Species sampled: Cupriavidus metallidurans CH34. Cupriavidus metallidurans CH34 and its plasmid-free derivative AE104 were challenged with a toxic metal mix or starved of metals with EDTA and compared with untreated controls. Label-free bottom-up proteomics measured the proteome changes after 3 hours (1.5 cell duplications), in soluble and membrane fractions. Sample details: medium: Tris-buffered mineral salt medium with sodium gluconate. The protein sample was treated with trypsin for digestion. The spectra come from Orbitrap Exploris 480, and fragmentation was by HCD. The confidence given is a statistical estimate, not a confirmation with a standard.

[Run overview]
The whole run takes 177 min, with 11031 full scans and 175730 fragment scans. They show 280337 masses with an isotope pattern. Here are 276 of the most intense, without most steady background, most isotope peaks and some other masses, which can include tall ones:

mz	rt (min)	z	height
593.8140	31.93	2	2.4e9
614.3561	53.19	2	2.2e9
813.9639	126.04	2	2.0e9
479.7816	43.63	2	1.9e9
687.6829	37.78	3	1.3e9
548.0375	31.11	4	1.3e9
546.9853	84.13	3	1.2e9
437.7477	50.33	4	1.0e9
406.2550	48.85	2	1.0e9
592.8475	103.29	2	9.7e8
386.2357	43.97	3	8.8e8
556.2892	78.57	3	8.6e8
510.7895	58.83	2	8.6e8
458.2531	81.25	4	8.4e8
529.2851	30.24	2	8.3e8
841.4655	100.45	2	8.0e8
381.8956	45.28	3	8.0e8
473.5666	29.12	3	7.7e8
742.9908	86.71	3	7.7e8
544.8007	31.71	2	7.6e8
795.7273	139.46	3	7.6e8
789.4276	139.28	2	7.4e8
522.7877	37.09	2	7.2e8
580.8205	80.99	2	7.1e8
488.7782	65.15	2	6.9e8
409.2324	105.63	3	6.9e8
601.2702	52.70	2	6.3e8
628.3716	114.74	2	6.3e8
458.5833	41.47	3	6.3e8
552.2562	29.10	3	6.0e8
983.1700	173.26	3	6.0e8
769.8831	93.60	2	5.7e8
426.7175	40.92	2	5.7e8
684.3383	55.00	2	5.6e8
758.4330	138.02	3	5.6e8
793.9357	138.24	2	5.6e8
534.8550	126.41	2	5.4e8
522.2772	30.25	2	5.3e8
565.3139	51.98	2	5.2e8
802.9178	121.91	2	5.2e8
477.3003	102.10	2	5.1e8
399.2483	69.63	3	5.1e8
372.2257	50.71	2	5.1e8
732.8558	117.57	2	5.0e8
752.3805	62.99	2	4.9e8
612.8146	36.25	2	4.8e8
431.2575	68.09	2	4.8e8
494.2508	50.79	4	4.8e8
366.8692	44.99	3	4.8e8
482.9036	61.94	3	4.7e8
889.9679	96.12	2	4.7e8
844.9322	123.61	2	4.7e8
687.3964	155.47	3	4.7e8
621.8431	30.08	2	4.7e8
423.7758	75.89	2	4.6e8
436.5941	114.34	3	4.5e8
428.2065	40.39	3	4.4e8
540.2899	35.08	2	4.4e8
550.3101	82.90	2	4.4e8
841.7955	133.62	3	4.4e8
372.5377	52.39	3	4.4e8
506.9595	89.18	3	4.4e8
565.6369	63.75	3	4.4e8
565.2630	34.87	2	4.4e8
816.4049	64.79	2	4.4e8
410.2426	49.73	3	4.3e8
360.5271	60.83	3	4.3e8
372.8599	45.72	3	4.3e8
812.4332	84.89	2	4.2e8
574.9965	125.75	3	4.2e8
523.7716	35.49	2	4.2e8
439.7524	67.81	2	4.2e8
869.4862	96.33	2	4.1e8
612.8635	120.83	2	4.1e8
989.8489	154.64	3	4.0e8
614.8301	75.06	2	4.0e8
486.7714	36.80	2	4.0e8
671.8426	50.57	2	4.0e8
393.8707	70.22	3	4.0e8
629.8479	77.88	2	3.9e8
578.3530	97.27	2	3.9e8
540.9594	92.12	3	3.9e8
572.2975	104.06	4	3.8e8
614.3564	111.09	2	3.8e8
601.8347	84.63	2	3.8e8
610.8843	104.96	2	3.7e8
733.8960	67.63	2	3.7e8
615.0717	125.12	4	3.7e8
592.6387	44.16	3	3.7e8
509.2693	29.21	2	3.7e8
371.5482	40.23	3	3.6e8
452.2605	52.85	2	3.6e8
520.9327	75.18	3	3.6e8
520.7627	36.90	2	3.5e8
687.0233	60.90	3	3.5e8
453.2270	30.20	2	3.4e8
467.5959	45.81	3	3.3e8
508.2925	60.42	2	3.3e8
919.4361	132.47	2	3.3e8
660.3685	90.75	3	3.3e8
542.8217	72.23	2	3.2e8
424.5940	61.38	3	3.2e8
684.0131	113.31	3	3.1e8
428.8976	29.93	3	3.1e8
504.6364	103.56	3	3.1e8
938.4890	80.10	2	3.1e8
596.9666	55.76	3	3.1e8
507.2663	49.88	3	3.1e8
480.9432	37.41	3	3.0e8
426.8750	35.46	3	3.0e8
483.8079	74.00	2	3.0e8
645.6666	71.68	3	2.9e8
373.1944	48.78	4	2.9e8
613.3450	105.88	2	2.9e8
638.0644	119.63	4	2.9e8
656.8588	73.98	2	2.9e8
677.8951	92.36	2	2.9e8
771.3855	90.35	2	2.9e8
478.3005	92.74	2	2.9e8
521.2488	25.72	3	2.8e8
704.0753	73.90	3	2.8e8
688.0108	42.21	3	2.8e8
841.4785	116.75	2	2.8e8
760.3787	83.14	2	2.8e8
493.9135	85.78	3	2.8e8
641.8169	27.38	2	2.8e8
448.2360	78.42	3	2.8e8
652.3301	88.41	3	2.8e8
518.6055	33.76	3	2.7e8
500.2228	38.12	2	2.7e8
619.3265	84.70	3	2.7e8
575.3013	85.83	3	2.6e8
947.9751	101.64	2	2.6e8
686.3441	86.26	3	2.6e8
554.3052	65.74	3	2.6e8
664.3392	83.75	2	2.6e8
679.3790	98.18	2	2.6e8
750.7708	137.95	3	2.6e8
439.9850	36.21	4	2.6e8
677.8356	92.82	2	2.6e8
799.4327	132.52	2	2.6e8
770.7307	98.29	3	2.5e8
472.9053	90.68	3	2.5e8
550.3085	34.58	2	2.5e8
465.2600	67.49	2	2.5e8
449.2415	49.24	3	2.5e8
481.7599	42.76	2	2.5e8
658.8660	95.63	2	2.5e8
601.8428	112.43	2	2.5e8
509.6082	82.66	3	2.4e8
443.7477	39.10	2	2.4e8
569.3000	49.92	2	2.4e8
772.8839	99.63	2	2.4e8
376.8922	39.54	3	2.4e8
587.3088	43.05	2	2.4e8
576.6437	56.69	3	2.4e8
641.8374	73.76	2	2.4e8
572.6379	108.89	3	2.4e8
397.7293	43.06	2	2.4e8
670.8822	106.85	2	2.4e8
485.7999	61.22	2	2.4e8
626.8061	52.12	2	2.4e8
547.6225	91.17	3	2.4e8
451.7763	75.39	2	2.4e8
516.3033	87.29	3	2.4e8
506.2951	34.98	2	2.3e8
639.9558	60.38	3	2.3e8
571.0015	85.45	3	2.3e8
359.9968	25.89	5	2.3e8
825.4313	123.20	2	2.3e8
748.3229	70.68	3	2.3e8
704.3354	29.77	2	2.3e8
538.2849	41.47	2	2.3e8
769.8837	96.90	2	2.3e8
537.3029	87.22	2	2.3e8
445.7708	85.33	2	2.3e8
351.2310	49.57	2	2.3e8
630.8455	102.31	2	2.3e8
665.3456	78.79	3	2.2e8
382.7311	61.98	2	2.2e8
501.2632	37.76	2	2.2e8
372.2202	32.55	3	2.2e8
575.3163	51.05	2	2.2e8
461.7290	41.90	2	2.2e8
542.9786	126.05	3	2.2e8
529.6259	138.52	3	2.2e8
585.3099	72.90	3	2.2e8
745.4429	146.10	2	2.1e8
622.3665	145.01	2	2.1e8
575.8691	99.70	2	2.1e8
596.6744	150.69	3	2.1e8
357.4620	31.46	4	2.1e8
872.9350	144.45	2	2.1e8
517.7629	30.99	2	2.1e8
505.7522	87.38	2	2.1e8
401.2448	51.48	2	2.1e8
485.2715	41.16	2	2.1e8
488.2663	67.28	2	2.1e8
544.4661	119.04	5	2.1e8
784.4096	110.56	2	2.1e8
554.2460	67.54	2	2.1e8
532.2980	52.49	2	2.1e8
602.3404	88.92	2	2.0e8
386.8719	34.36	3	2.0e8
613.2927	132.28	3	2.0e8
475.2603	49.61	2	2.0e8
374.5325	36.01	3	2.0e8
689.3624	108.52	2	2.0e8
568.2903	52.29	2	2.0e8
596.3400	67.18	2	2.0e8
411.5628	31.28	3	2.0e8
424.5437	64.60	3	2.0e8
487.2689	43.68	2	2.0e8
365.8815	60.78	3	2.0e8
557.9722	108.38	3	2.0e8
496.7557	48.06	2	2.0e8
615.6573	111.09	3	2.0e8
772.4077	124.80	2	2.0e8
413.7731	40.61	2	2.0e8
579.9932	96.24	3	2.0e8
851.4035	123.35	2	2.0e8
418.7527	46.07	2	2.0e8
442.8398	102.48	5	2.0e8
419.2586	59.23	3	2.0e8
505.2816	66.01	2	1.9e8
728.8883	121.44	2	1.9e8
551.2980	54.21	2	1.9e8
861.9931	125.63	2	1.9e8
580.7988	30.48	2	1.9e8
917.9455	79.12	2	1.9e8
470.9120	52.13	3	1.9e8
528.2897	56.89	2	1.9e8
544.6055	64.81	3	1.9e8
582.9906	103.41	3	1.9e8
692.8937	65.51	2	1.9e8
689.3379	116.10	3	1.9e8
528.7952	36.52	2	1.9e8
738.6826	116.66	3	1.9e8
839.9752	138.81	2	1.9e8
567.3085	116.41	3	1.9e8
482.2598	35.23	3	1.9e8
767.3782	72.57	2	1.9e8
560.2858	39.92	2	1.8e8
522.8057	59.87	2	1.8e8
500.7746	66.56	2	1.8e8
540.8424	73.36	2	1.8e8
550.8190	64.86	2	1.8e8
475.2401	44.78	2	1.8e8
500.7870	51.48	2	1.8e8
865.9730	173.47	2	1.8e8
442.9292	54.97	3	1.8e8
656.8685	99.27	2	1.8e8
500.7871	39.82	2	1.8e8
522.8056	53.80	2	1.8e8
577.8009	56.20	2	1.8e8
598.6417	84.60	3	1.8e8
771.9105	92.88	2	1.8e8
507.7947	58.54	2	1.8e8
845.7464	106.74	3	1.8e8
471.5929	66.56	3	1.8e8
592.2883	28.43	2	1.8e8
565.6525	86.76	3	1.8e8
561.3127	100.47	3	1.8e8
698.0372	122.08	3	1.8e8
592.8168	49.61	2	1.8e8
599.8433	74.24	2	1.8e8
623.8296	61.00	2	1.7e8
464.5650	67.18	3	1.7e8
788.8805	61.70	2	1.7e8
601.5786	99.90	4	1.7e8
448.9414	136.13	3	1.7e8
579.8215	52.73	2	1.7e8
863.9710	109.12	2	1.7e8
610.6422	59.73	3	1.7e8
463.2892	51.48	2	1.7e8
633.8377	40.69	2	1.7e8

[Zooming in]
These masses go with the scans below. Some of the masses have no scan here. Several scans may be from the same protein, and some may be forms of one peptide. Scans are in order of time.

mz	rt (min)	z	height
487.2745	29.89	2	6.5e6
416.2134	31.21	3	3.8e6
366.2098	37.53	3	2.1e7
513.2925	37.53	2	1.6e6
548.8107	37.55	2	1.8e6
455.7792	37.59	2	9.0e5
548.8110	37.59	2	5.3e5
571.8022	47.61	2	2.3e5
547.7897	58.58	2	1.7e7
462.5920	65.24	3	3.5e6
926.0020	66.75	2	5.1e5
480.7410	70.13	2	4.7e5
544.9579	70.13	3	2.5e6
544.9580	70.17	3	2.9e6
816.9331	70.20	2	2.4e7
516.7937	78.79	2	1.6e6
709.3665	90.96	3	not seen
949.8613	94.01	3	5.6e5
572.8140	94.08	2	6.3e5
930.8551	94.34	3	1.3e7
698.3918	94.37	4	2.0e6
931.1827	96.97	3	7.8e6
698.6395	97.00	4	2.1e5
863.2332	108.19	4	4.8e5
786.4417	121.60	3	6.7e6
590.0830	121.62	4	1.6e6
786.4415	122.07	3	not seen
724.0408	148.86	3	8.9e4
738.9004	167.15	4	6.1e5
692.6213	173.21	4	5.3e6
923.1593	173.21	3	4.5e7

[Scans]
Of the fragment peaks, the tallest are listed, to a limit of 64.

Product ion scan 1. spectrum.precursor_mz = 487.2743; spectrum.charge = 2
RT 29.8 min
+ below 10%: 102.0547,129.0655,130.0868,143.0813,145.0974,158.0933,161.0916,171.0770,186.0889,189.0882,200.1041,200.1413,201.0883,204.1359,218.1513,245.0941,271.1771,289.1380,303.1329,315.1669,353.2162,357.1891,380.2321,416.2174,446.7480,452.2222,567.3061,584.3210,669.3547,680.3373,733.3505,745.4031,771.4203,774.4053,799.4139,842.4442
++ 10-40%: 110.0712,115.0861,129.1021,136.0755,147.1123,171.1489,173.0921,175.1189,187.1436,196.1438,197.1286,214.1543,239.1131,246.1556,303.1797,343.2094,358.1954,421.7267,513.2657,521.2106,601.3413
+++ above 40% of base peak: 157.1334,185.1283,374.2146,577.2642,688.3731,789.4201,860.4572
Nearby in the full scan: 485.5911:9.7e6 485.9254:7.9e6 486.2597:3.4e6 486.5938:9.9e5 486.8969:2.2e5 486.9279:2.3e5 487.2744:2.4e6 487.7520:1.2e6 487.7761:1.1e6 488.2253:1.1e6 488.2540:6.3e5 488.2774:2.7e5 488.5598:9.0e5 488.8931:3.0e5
Peak identities:
y1 +R	175.1189
y2 +A	246.1556
y3 +G	303.1797
y4 +A	374.2146
y6 +NL	601.3413
y7 +S	688.3731
y8 +T	789.4201
y9 +A	860.4572
b2 +LA	185.1283
y1-NH3	158.0933
y4-NH3	357.1891
y9-H2O	842.4442
y9-H2O++	421.7267
a2	157.1334
int(AG)	129.0655
int(AT-CO)	145.0974
int(TS-CO)	161.0916
int(TS-H2O)	171.0770
int(AT)	173.0921
int(TS)	189.0882
int(AGA)	200.1041
int(SNL)	315.1669
Likeliest peptide: LATSNLAGAR [0.99]
From: Glyoxalase (Bleomycin resistance protein), dioxygenase superfamily (Rmet_2890, Q1LJB3)

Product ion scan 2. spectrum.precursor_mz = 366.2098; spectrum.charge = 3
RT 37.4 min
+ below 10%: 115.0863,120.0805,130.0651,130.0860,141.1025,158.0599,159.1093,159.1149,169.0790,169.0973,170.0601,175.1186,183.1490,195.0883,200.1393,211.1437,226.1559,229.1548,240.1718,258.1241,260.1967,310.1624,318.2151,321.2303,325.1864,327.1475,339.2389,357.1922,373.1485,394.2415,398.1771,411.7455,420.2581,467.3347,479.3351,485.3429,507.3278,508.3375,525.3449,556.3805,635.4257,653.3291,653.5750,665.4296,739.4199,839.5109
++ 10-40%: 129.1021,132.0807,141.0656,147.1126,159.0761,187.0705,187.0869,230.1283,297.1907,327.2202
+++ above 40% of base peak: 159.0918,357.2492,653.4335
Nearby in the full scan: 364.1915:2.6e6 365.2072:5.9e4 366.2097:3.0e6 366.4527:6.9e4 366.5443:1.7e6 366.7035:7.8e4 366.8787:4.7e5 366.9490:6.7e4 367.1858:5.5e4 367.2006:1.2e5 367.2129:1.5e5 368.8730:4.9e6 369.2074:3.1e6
Peak identities:
y1 +K	147.1126
y2 +I	260.1967
y3 +P	357.2492
y4 +K	485.3429
y5 +A	556.3805
y6 +P	653.4335
y6++	327.2202
y7 +W	839.5109
y7++	420.2581
b2 +AD	187.0705
y1-H2O	129.1021
y1-NH3	130.0860
y3-H2O	339.2389
y4-H2O	467.3347
y7-NH3++	411.7455
a2	159.0761
int(PA-CO)	141.1025
int(PA)	169.0973
int(PI-CO)	183.1490
int(AK)	200.1393
int(PI)	211.1437
int(KP)	226.1559
int(AW-CO)	230.1283
int(AW)	258.1241
int(PAK)	297.1907
int(DAW)	373.1485
int(PAKP)	394.2415
int(PAKPI)	507.3278
W immonium	159.0918
Likeliest peptide: ADAWPAKPIK [0.99]
From: Extra-cytoplasmic Solute Receptor (bug, Q1LGY3)

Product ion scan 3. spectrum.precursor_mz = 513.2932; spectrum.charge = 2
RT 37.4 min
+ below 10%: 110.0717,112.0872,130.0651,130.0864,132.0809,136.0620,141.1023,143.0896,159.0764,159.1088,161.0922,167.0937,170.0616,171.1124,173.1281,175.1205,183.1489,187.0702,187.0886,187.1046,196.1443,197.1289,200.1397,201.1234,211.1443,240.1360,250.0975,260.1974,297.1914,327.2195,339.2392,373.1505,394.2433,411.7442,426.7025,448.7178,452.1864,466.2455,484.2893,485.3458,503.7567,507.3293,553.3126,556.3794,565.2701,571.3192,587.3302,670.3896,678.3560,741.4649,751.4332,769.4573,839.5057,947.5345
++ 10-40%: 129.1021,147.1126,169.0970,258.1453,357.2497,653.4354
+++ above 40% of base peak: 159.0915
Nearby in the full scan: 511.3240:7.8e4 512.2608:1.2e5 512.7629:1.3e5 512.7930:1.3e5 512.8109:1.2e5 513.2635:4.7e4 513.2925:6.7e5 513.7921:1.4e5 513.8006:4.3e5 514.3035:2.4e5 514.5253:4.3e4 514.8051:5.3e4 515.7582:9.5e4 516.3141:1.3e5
Relative to scan 2, this peptide measures about 71.04 Da lighter. The two peak together, so the shorter may have broken off the longer in the ion source. Recurring here: scan 2's y1, y2, y3, y4, y5, y6, y6++ and y7.
Peak identities:
y1 +K	147.1126
y2 +I	260.1974
y3 +P	357.2497
y4 +K	485.3458
y5 +A	556.3794
y6 +P	653.4354
y6++	327.2195
y7 +W	839.5057
b2 +DA	187.0702
b3 +W	373.1505
y1-H2O	129.1021
y1-NH3	130.0864
y3-H2O	339.2392
y7-NH3++	411.7442
b4-H2O	452.1864
a2	159.0764
int(PA-CO)	141.1023
int(PA)	169.0970
int(PI-CO)	183.1489
int(AK)	200.1397
int(PI)	211.1443
int(PAK)	297.1914
int(PAKP)	394.2433
int(PAKPI)	507.3293
W immonium	159.0915
Likeliest peptide: DAWPAKPIK [0.99]
From: Extra-cytoplasmic Solute Receptor (bug, Q1LGY3)

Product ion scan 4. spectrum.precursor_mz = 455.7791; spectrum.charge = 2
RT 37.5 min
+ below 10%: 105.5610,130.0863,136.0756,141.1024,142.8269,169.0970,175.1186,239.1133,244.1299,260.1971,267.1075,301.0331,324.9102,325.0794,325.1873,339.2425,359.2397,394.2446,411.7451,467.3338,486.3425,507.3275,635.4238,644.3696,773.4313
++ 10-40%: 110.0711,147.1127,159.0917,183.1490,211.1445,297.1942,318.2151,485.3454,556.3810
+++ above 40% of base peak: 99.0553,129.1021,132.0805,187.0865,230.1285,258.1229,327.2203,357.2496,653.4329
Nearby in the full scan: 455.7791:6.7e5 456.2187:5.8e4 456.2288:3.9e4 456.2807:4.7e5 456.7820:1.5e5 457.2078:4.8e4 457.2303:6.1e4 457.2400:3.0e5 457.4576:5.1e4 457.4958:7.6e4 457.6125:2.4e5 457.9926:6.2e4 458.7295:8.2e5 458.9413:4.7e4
Relative to scan 3, the neutral mass is about 115.03 Da lighter. The peaks in common include scan 3's y1, y2, y3, y4, y5, y6 and y6++. Moved by the same mass: that scan's b3 to 258.1229 (b2 here).
Peak identities:
y1 +K	147.1127
y2 +I	260.1971
y3 +P	357.2496
y4 +K	485.3454
y5 +A	556.3810
y6 +P	653.4329
y6++	327.2203
b2 +AW	258.1229
y1-H2O	129.1021
y1-NH3	130.0863
y4-H2O	467.3338
y7-NH3++	411.7451
a2	230.1285
int(PA-CO)	141.1024
int(PA)	169.0970
int(PI-CO)	183.1490
int(PI)	211.1445
int(PAK)	297.1942
int(PAKP)	394.2446
int(PAKPI)	507.3275
W immonium	159.0917
Likeliest peptide: AWPAKPIK [0.99]
From: Extra-cytoplasmic Solute Receptor (bug, Q1LGY3)

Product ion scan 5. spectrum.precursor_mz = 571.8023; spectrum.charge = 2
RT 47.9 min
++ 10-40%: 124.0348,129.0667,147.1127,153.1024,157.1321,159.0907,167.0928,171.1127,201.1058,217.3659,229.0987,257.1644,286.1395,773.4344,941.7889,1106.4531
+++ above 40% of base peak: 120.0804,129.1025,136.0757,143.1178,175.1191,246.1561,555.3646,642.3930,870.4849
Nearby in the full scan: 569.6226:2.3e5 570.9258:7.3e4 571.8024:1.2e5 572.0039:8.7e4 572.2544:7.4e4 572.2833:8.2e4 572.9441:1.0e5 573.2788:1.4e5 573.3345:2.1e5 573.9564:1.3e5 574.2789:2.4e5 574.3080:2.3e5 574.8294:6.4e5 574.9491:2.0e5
Peak identities:
y1 +R	175.1191
y2 +A	246.1561
y5 +PVI	555.3646
y6 +S	642.3930
y7 +M	773.4344
y8 +P	870.4849
b2 +AG	129.0667
int(PM-CO)	201.1058
int(PM)	229.0987
Likeliest peptide: AGGSPMSPVIAR [0.99]
From: Two component transcriptional regulator, LuxR family (Rmet_4986, Q1LDC8)

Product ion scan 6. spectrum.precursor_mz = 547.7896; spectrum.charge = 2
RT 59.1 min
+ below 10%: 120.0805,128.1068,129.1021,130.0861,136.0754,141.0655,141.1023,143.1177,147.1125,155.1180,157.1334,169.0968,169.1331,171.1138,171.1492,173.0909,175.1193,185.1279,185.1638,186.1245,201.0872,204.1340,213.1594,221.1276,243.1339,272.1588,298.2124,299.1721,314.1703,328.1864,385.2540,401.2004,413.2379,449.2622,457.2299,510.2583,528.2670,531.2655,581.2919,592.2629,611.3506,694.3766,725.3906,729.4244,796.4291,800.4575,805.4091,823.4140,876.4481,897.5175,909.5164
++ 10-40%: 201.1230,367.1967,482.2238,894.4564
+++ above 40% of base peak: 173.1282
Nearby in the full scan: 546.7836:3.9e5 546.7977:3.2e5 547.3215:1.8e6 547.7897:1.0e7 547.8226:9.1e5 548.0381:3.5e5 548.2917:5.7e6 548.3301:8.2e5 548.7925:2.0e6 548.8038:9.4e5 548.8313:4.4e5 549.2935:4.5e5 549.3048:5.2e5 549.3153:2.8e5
Peak identities:
y1 +K	147.1125
y2 +G	204.1340
y3 +Y	367.1967
y4 +D	482.2238
y5 +V	581.2919
y6 +L	694.3766
y7 +E	823.4140
y8 +A	894.4564
b2 +TV	201.1230
b3 +A	272.1588
b4 +E	401.2004
y1-H2O	129.1021
y1-NH3	130.0861
y2-H2O	186.1245
y7-H2O	805.4091
y8-H2O	876.4481
a2	173.1282
int(VA-CO)	143.1177
int(VA)	171.1138
int(AE-CO)	173.0909
int(LV-CO)	185.1638
int(AE)	201.0872
int(LV)	213.1594
int(EL)	243.1339
int(AEL)	314.1703
int(LVD)	328.1864
int(VAEL)	413.2379
int(ELVD)	457.2299
Y immonium	136.0754
Likeliest peptide: TVAELVDYGK [0.99]
From: Extra-cytoplasmic Solute Receptor (bug, Q1LGY3)

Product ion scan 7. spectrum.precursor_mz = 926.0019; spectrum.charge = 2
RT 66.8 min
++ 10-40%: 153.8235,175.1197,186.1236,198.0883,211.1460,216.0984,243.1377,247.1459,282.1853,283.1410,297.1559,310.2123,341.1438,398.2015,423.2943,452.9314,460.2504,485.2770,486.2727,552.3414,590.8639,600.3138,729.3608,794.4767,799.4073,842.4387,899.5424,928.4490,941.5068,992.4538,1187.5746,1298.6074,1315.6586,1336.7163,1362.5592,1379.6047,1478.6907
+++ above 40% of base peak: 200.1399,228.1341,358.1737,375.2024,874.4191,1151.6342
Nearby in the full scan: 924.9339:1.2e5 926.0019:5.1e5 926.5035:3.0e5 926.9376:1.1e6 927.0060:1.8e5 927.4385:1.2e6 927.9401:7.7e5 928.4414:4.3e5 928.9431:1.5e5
Peak identities:
y4	358.1737
y5 +K	486.2727
y6 +N	600.3138
y7 +E	729.3608
y8 +I	842.4387
y9 +V	941.5068
y11 +PI	1151.6342
y13 +GQ	1336.7163
y4-NH3	341.1438
b3-H2O	297.1559
int(GQP)	283.1410
int(PIV)	310.2123
int(IENK)	485.2770
int(PIVIE)	552.3414
Likeliest peptide: VSQSLGQPIVIENKPGAN [0.90]
From: Extra-cytoplasmic Solute Receptor (bug, Q1LGY3)

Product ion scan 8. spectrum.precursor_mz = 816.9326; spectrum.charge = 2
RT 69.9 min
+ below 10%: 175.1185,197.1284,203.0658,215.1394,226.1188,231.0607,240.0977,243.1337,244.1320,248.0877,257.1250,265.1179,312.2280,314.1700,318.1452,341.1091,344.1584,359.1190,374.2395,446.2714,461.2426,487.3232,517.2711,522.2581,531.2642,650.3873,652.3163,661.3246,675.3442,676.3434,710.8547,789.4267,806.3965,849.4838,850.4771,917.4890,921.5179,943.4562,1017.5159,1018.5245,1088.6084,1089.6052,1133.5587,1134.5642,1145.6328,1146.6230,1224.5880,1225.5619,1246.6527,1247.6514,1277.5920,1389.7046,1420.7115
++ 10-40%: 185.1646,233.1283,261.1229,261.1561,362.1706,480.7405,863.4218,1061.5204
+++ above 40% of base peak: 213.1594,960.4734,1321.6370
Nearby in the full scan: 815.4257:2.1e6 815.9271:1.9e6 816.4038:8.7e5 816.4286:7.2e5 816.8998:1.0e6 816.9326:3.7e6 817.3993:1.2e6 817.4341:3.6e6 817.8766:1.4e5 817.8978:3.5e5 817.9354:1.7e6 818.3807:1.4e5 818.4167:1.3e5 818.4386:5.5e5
Peak identities:
y1 +R	175.1185
y4 +TVA	446.2714
y8	806.3965
y9 +G	863.4218
y10 +P	960.4734
y10++	480.7405
y11 +T	1061.5204
y11++	531.2642
y12 +Y	1224.5880
y13 +P	1321.6370
y13++	661.3246
y14 +V	1420.7115
y14++	710.8547
b2 +VI	213.1594
b3 +V	312.2280
y11-H2O++	522.2581
y13-H2O++	652.3163
a2	185.1646
int(VP)	197.1284
int(PY-CO)	233.1283
int(PY)	261.1229
int(YT)	265.1179
int(PYT-H2O)	344.1584
int(PYT)	362.1706
int(VPYT)	461.2426
Likeliest peptide: VIVPYTPGGSTDTVAR [0.99]
From: Extra-cytoplasmic Solute Receptor (bug, Q1LGY3)

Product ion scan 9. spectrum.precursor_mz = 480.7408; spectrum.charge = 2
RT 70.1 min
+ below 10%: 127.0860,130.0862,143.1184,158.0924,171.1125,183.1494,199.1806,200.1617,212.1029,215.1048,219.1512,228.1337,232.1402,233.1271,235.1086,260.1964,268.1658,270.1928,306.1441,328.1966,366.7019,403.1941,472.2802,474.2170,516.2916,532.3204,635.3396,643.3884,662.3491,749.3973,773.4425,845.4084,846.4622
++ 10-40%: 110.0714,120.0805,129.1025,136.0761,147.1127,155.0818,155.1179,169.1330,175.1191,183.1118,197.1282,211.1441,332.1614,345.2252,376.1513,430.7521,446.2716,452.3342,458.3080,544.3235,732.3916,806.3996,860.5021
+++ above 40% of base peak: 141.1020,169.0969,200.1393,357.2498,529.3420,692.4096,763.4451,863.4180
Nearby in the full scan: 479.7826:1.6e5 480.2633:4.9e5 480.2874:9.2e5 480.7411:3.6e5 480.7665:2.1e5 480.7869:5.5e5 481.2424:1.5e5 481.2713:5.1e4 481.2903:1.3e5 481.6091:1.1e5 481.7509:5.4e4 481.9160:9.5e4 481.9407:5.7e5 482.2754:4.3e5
Against scan 8, this peptide measures about 672.38 Da lighter. Recurring here: scan 8's y1, y4, y8 and y9.
Peak identities:
y1 +R	175.1191
y3 +VA	345.2252
y4 +T	446.2716
y6 +TD	662.3491
y8 +GS	806.3996
y9 +G	863.4180
b2 +PG	155.0818
b3 +G	212.1029
y1-NH3	158.0924
y3-NH3	328.1966
y9-H2O	845.4084
a2	127.0860
Likeliest peptide: PGGSTDTVAR [0.90]
From: Extra-cytoplasmic Solute Receptor (bug, Q1LGY3)

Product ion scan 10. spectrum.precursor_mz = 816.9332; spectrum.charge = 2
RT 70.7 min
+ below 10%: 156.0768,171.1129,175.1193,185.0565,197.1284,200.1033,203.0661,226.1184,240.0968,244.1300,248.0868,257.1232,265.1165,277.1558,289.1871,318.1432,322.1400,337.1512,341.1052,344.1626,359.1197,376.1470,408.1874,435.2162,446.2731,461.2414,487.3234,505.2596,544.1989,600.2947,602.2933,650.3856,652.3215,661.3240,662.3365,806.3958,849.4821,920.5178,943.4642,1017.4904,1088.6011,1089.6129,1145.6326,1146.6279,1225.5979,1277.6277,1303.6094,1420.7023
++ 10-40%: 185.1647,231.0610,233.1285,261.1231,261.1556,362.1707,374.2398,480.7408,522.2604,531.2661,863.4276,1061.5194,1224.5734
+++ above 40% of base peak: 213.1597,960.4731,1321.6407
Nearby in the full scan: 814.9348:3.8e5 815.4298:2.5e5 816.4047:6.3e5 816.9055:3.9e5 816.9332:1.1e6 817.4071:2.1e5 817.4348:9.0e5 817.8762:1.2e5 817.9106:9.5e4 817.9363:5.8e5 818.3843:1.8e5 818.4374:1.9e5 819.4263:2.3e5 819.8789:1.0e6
The same precursor as scan 8. Shared peaks include that scan's y10, y10++, y11, y11++, y12, y13, y13++ and y14.
Peak identities:
y1 +R	175.1193
y4 +TVA	446.2731
y6 +TD	662.3365
y8 +GS	806.3958
y9 +G	863.4276
y10 +P	960.4731
y10++	480.7408
y11 +T	1061.5194
y11++	531.2661
y12 +Y	1224.5734
y13 +P	1321.6407
y13++	661.3240
y14 +V	1420.7023
b2 +VI	213.1597
y11-H2O++	522.2604
y13-H2O	1303.6094
y13-H2O++	652.3215
a2	185.1647
int(VA)	171.1129
int(VP)	197.1284
int(PY-CO)	233.1285
int(PY)	261.1231
int(YT)	265.1165
int(PYT-H2O)	344.1626
int(PYT)	362.1707
int(VPYT)	461.2414
Likeliest peptide: VIVPYTPGGSTDTVAR [0.99]
From: Extra-cytoplasmic Solute Receptor (bug, Q1LGY3)

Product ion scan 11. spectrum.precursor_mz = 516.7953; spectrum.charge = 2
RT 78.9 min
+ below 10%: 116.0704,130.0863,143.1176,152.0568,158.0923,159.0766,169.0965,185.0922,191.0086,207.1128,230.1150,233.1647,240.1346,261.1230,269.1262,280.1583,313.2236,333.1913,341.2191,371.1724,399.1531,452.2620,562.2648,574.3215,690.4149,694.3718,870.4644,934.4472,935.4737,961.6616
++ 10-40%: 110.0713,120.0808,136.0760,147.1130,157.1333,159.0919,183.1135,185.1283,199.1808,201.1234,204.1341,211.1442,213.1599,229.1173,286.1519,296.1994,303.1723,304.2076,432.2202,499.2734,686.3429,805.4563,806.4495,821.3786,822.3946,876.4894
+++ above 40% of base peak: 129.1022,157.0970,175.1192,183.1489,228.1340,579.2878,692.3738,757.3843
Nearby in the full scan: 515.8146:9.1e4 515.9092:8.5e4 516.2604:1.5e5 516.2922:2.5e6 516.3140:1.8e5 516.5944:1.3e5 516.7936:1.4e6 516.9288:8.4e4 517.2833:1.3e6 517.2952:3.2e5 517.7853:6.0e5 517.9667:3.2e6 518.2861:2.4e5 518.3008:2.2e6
Peak identities:
y1 +R	175.1192
y3 +EQ	432.2202
y4 +F	579.2878
y5 +I	692.3738
y6 +L	805.4563
y7 +A	876.4894
b2 +GV	157.0970
b3 +A	228.1340
b4 +L	341.2191
y1-NH3	158.0923
y2-NH3	286.1519
y4-NH3	562.2648
a2	129.1022
a4	313.2236
int(AL-CO)	157.1333
int(AL)	185.1283
F immonium	120.0808
Likeliest peptide: GVALIFEQR [0.99]
From: Glyoxalase (Bleomycin resistance protein), dioxygenase superfamily (Rmet_2890, Q1LJB3)

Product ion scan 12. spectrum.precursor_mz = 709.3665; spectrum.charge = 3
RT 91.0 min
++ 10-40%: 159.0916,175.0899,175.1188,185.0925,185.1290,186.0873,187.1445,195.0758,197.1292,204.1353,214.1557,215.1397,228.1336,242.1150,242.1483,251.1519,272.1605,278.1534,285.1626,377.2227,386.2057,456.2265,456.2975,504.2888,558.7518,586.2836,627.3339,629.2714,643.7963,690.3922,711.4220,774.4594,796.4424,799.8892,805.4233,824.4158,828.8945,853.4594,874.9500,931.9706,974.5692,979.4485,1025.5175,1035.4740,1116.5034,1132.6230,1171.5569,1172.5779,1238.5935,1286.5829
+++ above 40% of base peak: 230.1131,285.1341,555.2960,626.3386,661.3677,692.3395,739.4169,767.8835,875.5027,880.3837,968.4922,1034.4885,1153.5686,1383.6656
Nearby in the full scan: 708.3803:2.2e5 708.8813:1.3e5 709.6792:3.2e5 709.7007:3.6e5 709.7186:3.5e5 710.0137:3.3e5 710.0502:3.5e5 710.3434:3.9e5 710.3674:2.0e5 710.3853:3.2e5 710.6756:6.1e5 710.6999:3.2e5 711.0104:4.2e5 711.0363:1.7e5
Peak identities:
y1 +R	175.1188
y7	880.3837
y8 +V	979.4485
y9 +H	1116.5034
y9++	558.7518
y11++ +GI	643.7963
y12 +P	1383.6656
y12++	692.3395
b2 +LT	215.1397
b2-H2O	197.1292
b7-H2O	626.3386
a2	187.1445
int(SAL)	272.1605
Likeliest peptide: LTSALASVPGIHVMATC[Carbamidomethyl]QNR [0.90]
From: Two component transcriptional regulator, LuxR family (Rmet_4986, Q1LDC8)
Another precursor seems to contribute: RGNQVALGGDGQVTLGNIVMK/3 at m/z 709.72, with y2 278.1534, y3 377.2227, y6 661.3677, y7 774.4594, b8 796.4424, y8 875.5027, b10 968.4922, y9 974.5692, b11 1025.5175, b12 1153.5686

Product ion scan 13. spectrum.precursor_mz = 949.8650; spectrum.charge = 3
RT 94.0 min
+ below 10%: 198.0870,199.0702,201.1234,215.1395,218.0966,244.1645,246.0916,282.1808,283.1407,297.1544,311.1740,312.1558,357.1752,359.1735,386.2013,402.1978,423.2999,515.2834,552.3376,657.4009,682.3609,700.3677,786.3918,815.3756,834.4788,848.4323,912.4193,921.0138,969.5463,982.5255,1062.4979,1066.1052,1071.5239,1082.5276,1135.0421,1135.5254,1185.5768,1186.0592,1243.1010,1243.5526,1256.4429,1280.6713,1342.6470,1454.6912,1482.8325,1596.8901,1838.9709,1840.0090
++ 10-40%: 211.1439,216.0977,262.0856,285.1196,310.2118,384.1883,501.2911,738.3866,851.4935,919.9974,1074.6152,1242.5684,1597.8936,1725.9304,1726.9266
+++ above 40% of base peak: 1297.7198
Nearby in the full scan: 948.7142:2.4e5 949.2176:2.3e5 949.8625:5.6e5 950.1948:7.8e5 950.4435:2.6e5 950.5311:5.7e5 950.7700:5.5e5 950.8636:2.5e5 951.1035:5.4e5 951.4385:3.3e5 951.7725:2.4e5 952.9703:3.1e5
Peak identities:
y7	657.4009
y14	1297.7198
y15 +K[Carbamidomethyl]	1482.8325
y16 +N	1596.8901
y17 +E	1725.9304
y18++ +I	919.9974
y19++ +V	969.5463
y21++ +PI	1074.6152
b4	402.1978
b5 +L	515.2834
b7 +GQ	700.3677
y21-NH3++	1066.1052
b3-H2O	297.1544
b4-H2O	384.1883
b7-H2O	682.3609
int(GQP)	283.1407
int(PIV)	310.2118
int(IEN)	357.1752
int(QSLG)	386.2013
int(PIVI)	423.2999
int(PIVIE)	552.3376
y16 13C	1597.8936
y17 13C	1726.9266
Likeliest peptide: VSQSLGQPIVIENK[Carbamidomethyl]PGANSTLGVGVVAR [0.40]; or another sequence or form [0.60]
From: Extra-cytoplasmic Solute Receptor (bug, Q1LGY3), if the peptide is right

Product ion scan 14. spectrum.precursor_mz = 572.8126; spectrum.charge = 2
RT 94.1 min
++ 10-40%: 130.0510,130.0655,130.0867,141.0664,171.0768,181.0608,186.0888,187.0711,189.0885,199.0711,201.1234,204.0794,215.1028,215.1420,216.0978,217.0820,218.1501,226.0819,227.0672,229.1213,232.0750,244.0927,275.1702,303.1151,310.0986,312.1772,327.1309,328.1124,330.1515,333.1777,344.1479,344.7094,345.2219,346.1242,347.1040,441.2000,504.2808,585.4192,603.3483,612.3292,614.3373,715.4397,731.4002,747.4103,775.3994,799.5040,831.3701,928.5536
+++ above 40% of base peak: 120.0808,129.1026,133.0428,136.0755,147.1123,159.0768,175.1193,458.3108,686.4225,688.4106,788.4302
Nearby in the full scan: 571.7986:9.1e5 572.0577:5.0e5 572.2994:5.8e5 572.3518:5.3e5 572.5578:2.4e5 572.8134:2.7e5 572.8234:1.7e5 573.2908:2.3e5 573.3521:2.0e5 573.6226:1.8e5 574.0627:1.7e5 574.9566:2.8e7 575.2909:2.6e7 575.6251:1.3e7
Peak identities:
y1 +R	175.1193
y3 +VA	345.2219
y4 +L	458.3108
y6 +LD	686.4225
y7 +I	799.5040
y8 +E	928.5536
b2 +ES	217.0820
b3 +E	346.1242
b2-H2O	199.0711
b3-H2O	328.1124
b4-H2O	441.2000
a2	189.0885
Likeliest peptide: ESEILDLVAR [0.99]
From: Two component transcriptional regulator, LuxR family (Rmet_4986, Q1LDC8)

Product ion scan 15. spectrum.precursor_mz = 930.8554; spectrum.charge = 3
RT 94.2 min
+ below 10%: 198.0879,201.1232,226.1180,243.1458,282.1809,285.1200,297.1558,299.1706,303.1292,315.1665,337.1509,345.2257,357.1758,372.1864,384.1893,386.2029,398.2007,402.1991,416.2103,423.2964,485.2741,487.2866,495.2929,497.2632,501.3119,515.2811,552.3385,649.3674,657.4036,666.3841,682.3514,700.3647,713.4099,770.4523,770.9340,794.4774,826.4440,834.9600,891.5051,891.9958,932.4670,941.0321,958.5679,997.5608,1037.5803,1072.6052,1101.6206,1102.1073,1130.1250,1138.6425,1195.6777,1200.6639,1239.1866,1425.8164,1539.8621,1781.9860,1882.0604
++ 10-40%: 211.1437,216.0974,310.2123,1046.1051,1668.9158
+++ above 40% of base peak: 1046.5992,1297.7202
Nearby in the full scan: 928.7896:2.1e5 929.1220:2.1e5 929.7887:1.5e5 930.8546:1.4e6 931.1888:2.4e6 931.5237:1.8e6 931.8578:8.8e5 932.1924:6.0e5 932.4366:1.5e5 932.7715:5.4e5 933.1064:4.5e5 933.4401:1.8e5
Against scan 7, this peptide measures about 939.56 Da heavier. Moved by the same mass: that scan's y4 to 1297.7202 (y14 here), y5 to 1425.8164 (y15 here), y6 to 1539.8621 (y16 here), y7 to 1668.9158 (y17 here), y8 to 1781.9860 (y18 here).
Peak identities:
y3 +VAR	345.2257
y5 +GV	501.3119
y7 +GV	657.4036
y10 +STL	958.5679
y11 +N	1072.6052
y13 +GA	1200.6639
y14 +P	1297.7202
y14++	649.3674
y15 +K	1425.8164
y15++	713.4099
y16 +N	1539.8621
y17 +E	1668.9158
y17++	834.9600
y18 +I	1781.9860
y18++	891.5051
y19++ +V	941.0321
y20++ +I	997.5608
y21++ +P	1046.1051
y23++ +GQ	1138.6425
b3 +VSQ	315.1665
b4 +S	402.1991
b5 +L	515.2811
b7 +GQ	700.3647
y17-NH3++	826.4440
y21-NH3++	1037.5803
y22-NH3++	1101.6206
y23-NH3++	1130.1250
b3-H2O	297.1558
b4-H2O	384.1893
b5-H2O	497.2632
b7-H2O	682.3514
a5	487.2866
int(SQ-H2O)	198.0879
int(SL)	201.1232
int(PI)	211.1437
int(SQ)	216.0974
int(QP)	226.1180
int(NK)	243.1458
int(SQS-H2O)	285.1200
int(LGQ)	299.1706
int(SQS)	303.1292
int(PIV)	310.2123
int(IEN)	357.1758
int(ENK)	372.1864
int(QSLG)	386.2029
int(PIVI)	423.2964
int(IENK)	485.2741
int(PIVIE)	552.3385
int(PIVIEN)	666.3841
y21++ 13C	1046.5992
Likeliest peptide: VSQSLGQPIVIENKPGANSTLGVGVVAR [0.99]
From: Extra-cytoplasmic Solute Receptor (bug, Q1LGY3)

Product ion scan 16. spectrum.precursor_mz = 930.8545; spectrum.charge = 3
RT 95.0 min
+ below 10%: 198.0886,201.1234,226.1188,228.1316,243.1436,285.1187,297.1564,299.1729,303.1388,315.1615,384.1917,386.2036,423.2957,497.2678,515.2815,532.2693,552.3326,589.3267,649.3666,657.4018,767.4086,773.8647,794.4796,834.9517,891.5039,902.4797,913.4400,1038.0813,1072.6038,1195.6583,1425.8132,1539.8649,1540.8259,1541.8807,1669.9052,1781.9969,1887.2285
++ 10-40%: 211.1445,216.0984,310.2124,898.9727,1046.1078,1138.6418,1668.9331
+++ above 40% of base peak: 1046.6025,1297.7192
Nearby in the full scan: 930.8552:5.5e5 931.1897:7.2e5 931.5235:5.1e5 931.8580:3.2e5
The same precursor as scan 15. Recurring here: that scan's y15, y16, y17, y17++, y18, y18++, y21++ and y23++.
Peak identities:
y7	657.4018
y11	1072.6038
y14 +PGA	1297.7192
y14++	649.3666
y15 +K	1425.8132
y16 +N	1539.8649
y17 +E	1668.9331
y17++	834.9517
y18 +I	1781.9969
y18++	891.5039
y21++ +PIV	1046.1078
y23++ +GQ	1138.6418
b3 +VSQ	315.1615
b5 +SL	515.2815
b3-H2O	297.1564
b4-H2O	384.1917
b5-H2O	497.2678
int(SQ-H2O)	198.0886
int(SL)	201.1234
int(PI)	211.1445
int(SQ)	216.0984
int(QP)	226.1188
int(NK)	243.1436
int(LGQ)	299.1729
int(PIV)	310.2124
int(QSLG)	386.2036
int(PIVI)	423.2957
y21++ 13C	1046.6025
Likeliest peptide: VSQSLGQPIVIENKPGANSTLGVGVVAR [0.90]
From: Extra-cytoplasmic Solute Receptor (bug, Q1LGY3)

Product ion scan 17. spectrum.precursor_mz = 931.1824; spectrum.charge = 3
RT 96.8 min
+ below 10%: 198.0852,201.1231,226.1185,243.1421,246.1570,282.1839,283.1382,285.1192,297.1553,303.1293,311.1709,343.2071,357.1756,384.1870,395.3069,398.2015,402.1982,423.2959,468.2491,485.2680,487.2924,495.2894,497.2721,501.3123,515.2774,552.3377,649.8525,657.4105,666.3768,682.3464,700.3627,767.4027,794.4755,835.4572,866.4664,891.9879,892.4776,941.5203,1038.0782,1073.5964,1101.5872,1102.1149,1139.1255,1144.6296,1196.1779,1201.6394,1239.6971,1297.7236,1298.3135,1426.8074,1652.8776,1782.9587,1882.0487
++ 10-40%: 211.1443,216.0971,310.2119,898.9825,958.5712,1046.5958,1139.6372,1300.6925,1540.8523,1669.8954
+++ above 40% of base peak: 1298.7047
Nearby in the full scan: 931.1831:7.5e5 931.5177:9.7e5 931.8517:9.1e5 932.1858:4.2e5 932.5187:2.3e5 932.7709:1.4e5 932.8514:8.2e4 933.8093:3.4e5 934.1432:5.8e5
Relative to scan 15, the neutral mass is about 0.98 Da heavier. The peaks in common include scan 15's b4, b5, b7, y5, y7 and y10. Shifted by that mass, divided by the ion's charge: that scan's y11 to 1073.5964, y13 to 1201.6394, y14 to 1298.7047, y14++ to 649.8525, y15 to 1426.8074.
Peak identities:
y2 +AR	246.1570
y5 +GVV	501.3123
y7 +GV	657.4105
y10 +STL	958.5712
y11 +N[Deamidated]	1073.5964
y12 +A	1144.6296
y13 +G	1201.6394
y14 +P	1298.7047
y14++	649.8525
y15 +K	1426.8074
y16 +N	1540.8523
y17 +E	1669.8954
y17++	835.4572
y18 +I	1782.9587
y18++	891.9879
y19 +V	1882.0487
y19++	941.5203
y21++ +PI	1046.5958
y23++ +GQ	1139.1255
b4	402.1982
b5 +L	515.2774
b7 +GQ	700.3627
y17-NH3	1652.8776
y21-NH3++	1038.0782
y22-NH3++	1102.1149
b3-H2O	297.1553
b4-H2O	384.1870
b5-H2O	497.2721
b7-H2O	682.3464
b9-H2O	892.4776
b27-NH3++	1300.6925
int(SQ-H2O)	198.0852
int(SL)	201.1231
int(PI)	211.1443
int(SQ)	216.0971
int(QP)	226.1185
int(GQP)	283.1382
int(SQS-H2O)	285.1192
int(SQS)	303.1293
int(PIV)	310.2119
int(IEN)	357.1756
int(PIVI)	423.2959
int(IENK)	485.2680
int(PIVIE)	552.3377
y23++ 13C	1139.6372
Likeliest peptide: VSQSLGQPIVIENKPGAN[Deamidated]STLGVGVVAR [0.99]
From: Extra-cytoplasmic Solute Receptor (bug, Q1LGY3)

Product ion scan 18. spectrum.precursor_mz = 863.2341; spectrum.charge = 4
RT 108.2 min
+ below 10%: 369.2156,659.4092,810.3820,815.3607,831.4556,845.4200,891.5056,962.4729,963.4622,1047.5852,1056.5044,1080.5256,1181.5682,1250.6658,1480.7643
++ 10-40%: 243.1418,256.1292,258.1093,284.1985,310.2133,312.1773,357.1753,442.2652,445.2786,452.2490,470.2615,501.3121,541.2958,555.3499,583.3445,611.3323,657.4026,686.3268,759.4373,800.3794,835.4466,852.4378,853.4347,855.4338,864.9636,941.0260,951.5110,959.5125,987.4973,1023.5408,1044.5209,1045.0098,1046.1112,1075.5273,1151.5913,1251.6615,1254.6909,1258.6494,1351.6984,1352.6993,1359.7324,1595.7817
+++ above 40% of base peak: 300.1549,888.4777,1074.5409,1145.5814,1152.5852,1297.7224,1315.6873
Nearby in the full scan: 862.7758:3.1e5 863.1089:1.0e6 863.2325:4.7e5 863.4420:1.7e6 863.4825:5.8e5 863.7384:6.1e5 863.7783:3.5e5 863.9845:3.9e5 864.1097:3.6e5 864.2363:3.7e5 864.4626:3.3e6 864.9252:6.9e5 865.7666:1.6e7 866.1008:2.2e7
Peak identities:
y5	501.3121
y7 +GV	657.4026
y14	1297.7224
y19++	941.0260
y21++ +PI	1046.1112
b6	759.4373
b12	1359.7324
b16++	891.5056
b23+++	831.4556
b9-NH3	1044.5209
Likeliest peptide: VVFEK[Carbamidomethyl]VSQSLGQPIVIENKPGANSTLGVGVVAR [0.30]; or [Carbamidomethyl]-VVFEKVSQSLGQPIVIENKPGANSTLGVGVVAR [0.05]; or another sequence or form [0.65]
From: Extra-cytoplasmic Solute Receptor (bug, Q1LGY3), if the peptide is right

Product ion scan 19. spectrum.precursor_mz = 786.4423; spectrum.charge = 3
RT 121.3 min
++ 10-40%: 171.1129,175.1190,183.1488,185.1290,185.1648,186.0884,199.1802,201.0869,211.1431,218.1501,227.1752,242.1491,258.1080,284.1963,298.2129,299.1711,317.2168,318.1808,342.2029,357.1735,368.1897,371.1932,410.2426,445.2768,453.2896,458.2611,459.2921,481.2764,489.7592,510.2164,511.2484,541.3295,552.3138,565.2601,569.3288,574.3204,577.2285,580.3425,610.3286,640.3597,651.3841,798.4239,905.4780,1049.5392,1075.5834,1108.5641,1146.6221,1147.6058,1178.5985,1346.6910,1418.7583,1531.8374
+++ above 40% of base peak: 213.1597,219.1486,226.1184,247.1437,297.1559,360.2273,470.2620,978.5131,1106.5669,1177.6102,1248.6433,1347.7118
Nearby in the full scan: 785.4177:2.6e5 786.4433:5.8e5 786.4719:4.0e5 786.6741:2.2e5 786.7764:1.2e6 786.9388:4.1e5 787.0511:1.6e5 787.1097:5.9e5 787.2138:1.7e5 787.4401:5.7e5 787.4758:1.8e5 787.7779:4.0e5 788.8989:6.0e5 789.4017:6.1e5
Peak identities:
y1 +R	175.1190
y8	978.5131
y8++	489.7592
y9 +A	1049.5392
y10 +G	1106.5669
y11 +A	1177.6102
y12 +A	1248.6433
y13 +V	1347.7118
y14 +A	1418.7583
y15 +L	1531.8374
b2 +FV	247.1437
b3 +I	360.2273
b4 +V	459.2921
y18-H2O++	905.4780
a2	219.1486
int(GAP)	226.1184
int(AVA)	242.1491
int(IVA)	284.1963
int(APQ)	297.1559
int(VAAG)	299.1711
int(APQA)	368.1897
int(PQAL)	410.2426
int(PQALA)	481.2764
int(PQALAV)	580.3425
Likeliest peptide: FVIVAPQALAVAAGAPQLQHAER [0.99]
From: Glyoxalase (Bleomycin resistance protein), dioxygenase superfamily (Rmet_2890, Q1LJB3)

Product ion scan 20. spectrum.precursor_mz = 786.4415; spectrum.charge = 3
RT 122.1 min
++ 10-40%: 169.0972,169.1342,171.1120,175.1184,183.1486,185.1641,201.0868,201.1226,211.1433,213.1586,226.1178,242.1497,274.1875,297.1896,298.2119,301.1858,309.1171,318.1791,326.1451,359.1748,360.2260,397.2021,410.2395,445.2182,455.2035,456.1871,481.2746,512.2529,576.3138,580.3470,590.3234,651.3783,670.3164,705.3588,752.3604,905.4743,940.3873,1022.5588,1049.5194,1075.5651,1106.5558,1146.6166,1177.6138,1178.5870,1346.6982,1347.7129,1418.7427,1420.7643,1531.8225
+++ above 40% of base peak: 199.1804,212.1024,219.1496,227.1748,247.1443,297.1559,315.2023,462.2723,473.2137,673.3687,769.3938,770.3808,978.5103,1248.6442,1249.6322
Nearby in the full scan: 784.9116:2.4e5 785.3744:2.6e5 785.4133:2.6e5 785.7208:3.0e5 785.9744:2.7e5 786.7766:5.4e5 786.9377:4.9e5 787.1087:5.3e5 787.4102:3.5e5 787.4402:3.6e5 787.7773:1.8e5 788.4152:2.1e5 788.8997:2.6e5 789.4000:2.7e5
The same precursor as scan 19. Recurring here: scan 19's y1, y8, y10, y11, y12, y13, y14 and y15.
Peak identities:
y1 +R	175.1184
y4 +HAE	512.2529
y8	978.5103
y10 +GA	1106.5558
y11 +A	1177.6138
y12 +A	1248.6442
y13 +V	1347.7129
y14 +A	1418.7427
y15 +L	1531.8225
b2 +FV	247.1443
b3 +I	360.2260
y18-H2O++	905.4743
a2	219.1496
int(GAP)	226.1178
int(AVA)	242.1497
int(APQ)	297.1559
int(PQAL)	410.2395
int(PQALA)	481.2746
int(PQALAV)	580.3470
Likeliest peptide: FVIVAPQALAVAAGAPQLQHAER [0.99]
From: Glyoxalase (Bleomycin resistance protein), dioxygenase superfamily (Rmet_2890, Q1LJB3)

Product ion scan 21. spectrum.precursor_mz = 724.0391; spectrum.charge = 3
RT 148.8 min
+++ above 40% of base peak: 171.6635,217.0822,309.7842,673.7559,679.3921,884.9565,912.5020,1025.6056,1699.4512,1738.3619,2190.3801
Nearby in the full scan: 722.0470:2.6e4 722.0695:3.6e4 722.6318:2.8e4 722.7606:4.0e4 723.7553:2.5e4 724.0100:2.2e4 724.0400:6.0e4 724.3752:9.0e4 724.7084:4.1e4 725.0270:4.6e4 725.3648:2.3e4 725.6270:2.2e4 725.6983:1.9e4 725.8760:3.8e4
Peak identities: none made
Likeliest peptide: none found

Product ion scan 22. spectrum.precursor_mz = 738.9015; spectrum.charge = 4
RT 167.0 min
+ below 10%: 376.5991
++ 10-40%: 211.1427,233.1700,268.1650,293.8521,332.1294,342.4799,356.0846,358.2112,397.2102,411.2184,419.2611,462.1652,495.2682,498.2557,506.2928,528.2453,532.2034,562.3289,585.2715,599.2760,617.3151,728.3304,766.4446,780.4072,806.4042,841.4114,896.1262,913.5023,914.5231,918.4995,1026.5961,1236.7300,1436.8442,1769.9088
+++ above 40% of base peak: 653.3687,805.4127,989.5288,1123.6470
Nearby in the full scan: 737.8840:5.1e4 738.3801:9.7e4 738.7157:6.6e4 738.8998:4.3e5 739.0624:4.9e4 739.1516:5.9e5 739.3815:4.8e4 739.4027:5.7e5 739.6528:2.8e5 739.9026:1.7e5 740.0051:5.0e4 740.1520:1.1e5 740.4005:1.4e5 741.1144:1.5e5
Peak identities:
y3 +SK[Carbamidomethyl]K	419.2611
y4 +S	506.2928
y6 +LF	766.4446
y8 +LF	1026.5961
y9 +P	1123.6470
y9++	562.3289
y10 +L	1236.7300
b7	805.4127
b8 +L	918.4995
b9 +A	989.5288
b9++	495.2682
int(LP)	211.1427
int(APV)	268.1650
int(AEM)	332.1294
int(PLF)	358.2112
int(DLAP)	397.2102
int(PTDLA)	498.2557
int(PVAEM)	528.2453
Likeliest peptide: LSYKPTDLAPVAEMAELPLFLFSSK[Carbamidomethyl]K [0.35]; or another sequence or form [0.65]
From: Extra-cytoplasmic Solute Receptor (bug, Q1LGY3), if the peptide is right

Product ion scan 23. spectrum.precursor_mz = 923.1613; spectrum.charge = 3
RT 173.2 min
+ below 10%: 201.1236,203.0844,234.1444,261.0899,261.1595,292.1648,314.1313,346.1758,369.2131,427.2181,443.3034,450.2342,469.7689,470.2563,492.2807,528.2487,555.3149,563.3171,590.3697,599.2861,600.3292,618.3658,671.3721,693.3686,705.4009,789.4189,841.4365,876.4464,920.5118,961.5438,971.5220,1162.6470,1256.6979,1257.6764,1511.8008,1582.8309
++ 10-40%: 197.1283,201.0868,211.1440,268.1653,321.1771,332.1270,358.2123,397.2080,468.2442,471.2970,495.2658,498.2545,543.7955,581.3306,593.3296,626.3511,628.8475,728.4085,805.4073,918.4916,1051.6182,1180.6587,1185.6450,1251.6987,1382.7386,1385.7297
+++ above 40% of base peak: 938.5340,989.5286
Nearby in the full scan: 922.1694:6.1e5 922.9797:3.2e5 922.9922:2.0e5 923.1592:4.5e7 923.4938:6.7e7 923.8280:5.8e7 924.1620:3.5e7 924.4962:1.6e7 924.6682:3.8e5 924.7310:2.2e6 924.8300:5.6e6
Peak identities:
y2 +SK	234.1444
y3 +S	321.1771
y4 +F	468.2442
y5 +L	581.3306
y8 +PLF	938.5340
y8++	469.7689
y9 +L	1051.6182
y10 +E	1180.6587
y11 +A	1251.6987
y11++	626.3511
y12 +M	1382.7386
y14 +AE	1582.8309
b2 +LS	201.1236
b4 +YK	492.2807
b7 +PTD	805.4073
b8 +L	918.4916
b9 +A	989.5286
b9++	495.2658
b10++ +P	543.7955
b11 +V	1185.6450
b11++	593.3296
b12 +A	1256.6979
b12++	628.8475
b13 +E	1385.7297
b13++	693.3686
y4-H2O	450.2342
y5-H2O	563.3171
y10-H2O	1162.6470
b3-H2O	346.1758
b9-H2O	971.5220
int(PV)	197.1283
int(AE)	201.0868
int(MA)	203.0844
int(LP)	211.1440
int(EM)	261.0899
int(LF)	261.1595
int(APV)	268.1653
int(YK)	292.1648
int(AEM)	332.1270
int(PLF)	358.2123
int(DLAP)	397.2080
int(PTDL)	427.2181
int(LPLF)	471.2970
int(PTDLA)	498.2545
int(PVAEM)	528.2487
int(PVAEMA)	599.2861
int(PLFLF)	618.3658
int(PLFLFS)	705.4009
Likeliest peptide: LSYKPTDLAPVAEMAELPLFLFSSK [0.99]
From: Extra-cytoplasmic Solute Receptor (bug, Q1LGY3)

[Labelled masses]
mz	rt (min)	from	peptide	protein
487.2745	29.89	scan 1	LATSNLAGAR	Glyoxalase (Bleomycin resistance protein), dioxygenase superfamily (Q1LJB3)
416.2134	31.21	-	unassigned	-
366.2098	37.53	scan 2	ADAWPAKPIK	bug
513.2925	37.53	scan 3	DAWPAKPIK	bug
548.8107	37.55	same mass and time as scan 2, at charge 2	ADAWPAKPIK	bug
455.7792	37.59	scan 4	AWPAKPIK	bug
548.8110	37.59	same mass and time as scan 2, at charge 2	ADAWPAKPIK	bug
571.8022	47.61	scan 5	AGGSPMSPVIAR	Two component transcriptional regulator, LuxR family (Q1LDC8)
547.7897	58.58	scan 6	TVAELVDYGK	bug
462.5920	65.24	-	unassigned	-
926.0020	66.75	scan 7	VSQSLGQPIVIENKPGAN	bug
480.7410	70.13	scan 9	PGGSTDTVAR	bug
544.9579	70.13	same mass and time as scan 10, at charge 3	VIVPYTPGGSTDTVAR	bug
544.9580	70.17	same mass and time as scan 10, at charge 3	VIVPYTPGGSTDTVAR	bug
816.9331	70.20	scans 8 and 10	VIVPYTPGGSTDTVAR	bug
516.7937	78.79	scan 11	GVALIFEQR	Glyoxalase (Bleomycin resistance protein), dioxygenase superfamily (Q1LJB3)
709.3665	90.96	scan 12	LTSALASVPGIHVMATC[Carbamidomethyl]QNR	Two component transcriptional regulator, LuxR family (Q1LDC8)
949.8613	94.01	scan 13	VSQSLGQPIVIENK[Carbamidomethyl]PGANSTLGVGVVAR (only a guess)	bug, if the peptide is right
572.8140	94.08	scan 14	ESEILDLVAR	Two component transcriptional regulator, LuxR family (Q1LDC8)
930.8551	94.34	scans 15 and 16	VSQSLGQPIVIENKPGANSTLGVGVVAR	bug
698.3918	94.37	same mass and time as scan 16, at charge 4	VSQSLGQPIVIENKPGANSTLGVGVVAR	bug
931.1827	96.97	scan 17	VSQSLGQPIVIENKPGAN[Deamidated]STLGVGVVAR	bug
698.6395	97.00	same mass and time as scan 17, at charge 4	VSQSLGQPIVIENKPGAN[Deamidated]STLGVGVVAR	bug
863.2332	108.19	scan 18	VVFEK[Carbamidomethyl]VSQSLGQPIVIENKPGANSTLGVGVVAR (only a guess)	bug, if the peptide is right
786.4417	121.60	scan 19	FVIVAPQALAVAAGAPQLQHAER	Glyoxalase (Bleomycin resistance protein), dioxygenase superfamily (Q1LJB3)
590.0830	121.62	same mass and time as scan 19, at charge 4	FVIVAPQALAVAAGAPQLQHAER	Glyoxalase (Bleomycin resistance protein), dioxygenase superfamily (Q1LJB3)
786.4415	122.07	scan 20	FVIVAPQALAVAAGAPQLQHAER	Glyoxalase (Bleomycin resistance protein), dioxygenase superfamily (Q1LJB3)
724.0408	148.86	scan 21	unassigned	-
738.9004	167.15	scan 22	LSYKPTDLAPVAEMAELPLFLFSSK[Carbamidomethyl]K (only a guess)	bug, if the peptide is right
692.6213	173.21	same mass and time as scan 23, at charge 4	LSYKPTDLAPVAEMAELPLFLFSSK	bug
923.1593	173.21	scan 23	LSYKPTDLAPVAEMAELPLFLFSSK	bug

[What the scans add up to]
- Scans 1, 11, 19 and 20: 3 peptides of Glyoxalase (Bleomycin resistance protein), dioxygenase superfamily (Rmet_2890, Q1LJB3). These scans cover residues 208-230, 237-246 and 273-281 of its 281 residues.
- Scans 2, 3, 4, 6, 7, 8, 9, 10, 15, 16, 17 and 23: 9 peptides of Extra-cytoplasmic Solute Receptor (bug, Q1LGY3). These scans cover residues 47-72, 78-105, 130-154 and 160-169 of its 345 residues. Scans 13, 18 and 22 may belong here too.
- Scans 5, 12 and 14: 3 peptides of Two component transcriptional regulator, LuxR family (Rmet_4986, Q1LDC8). These scans cover residues 27-46, 130-141 and 178-187 of its 237 residues.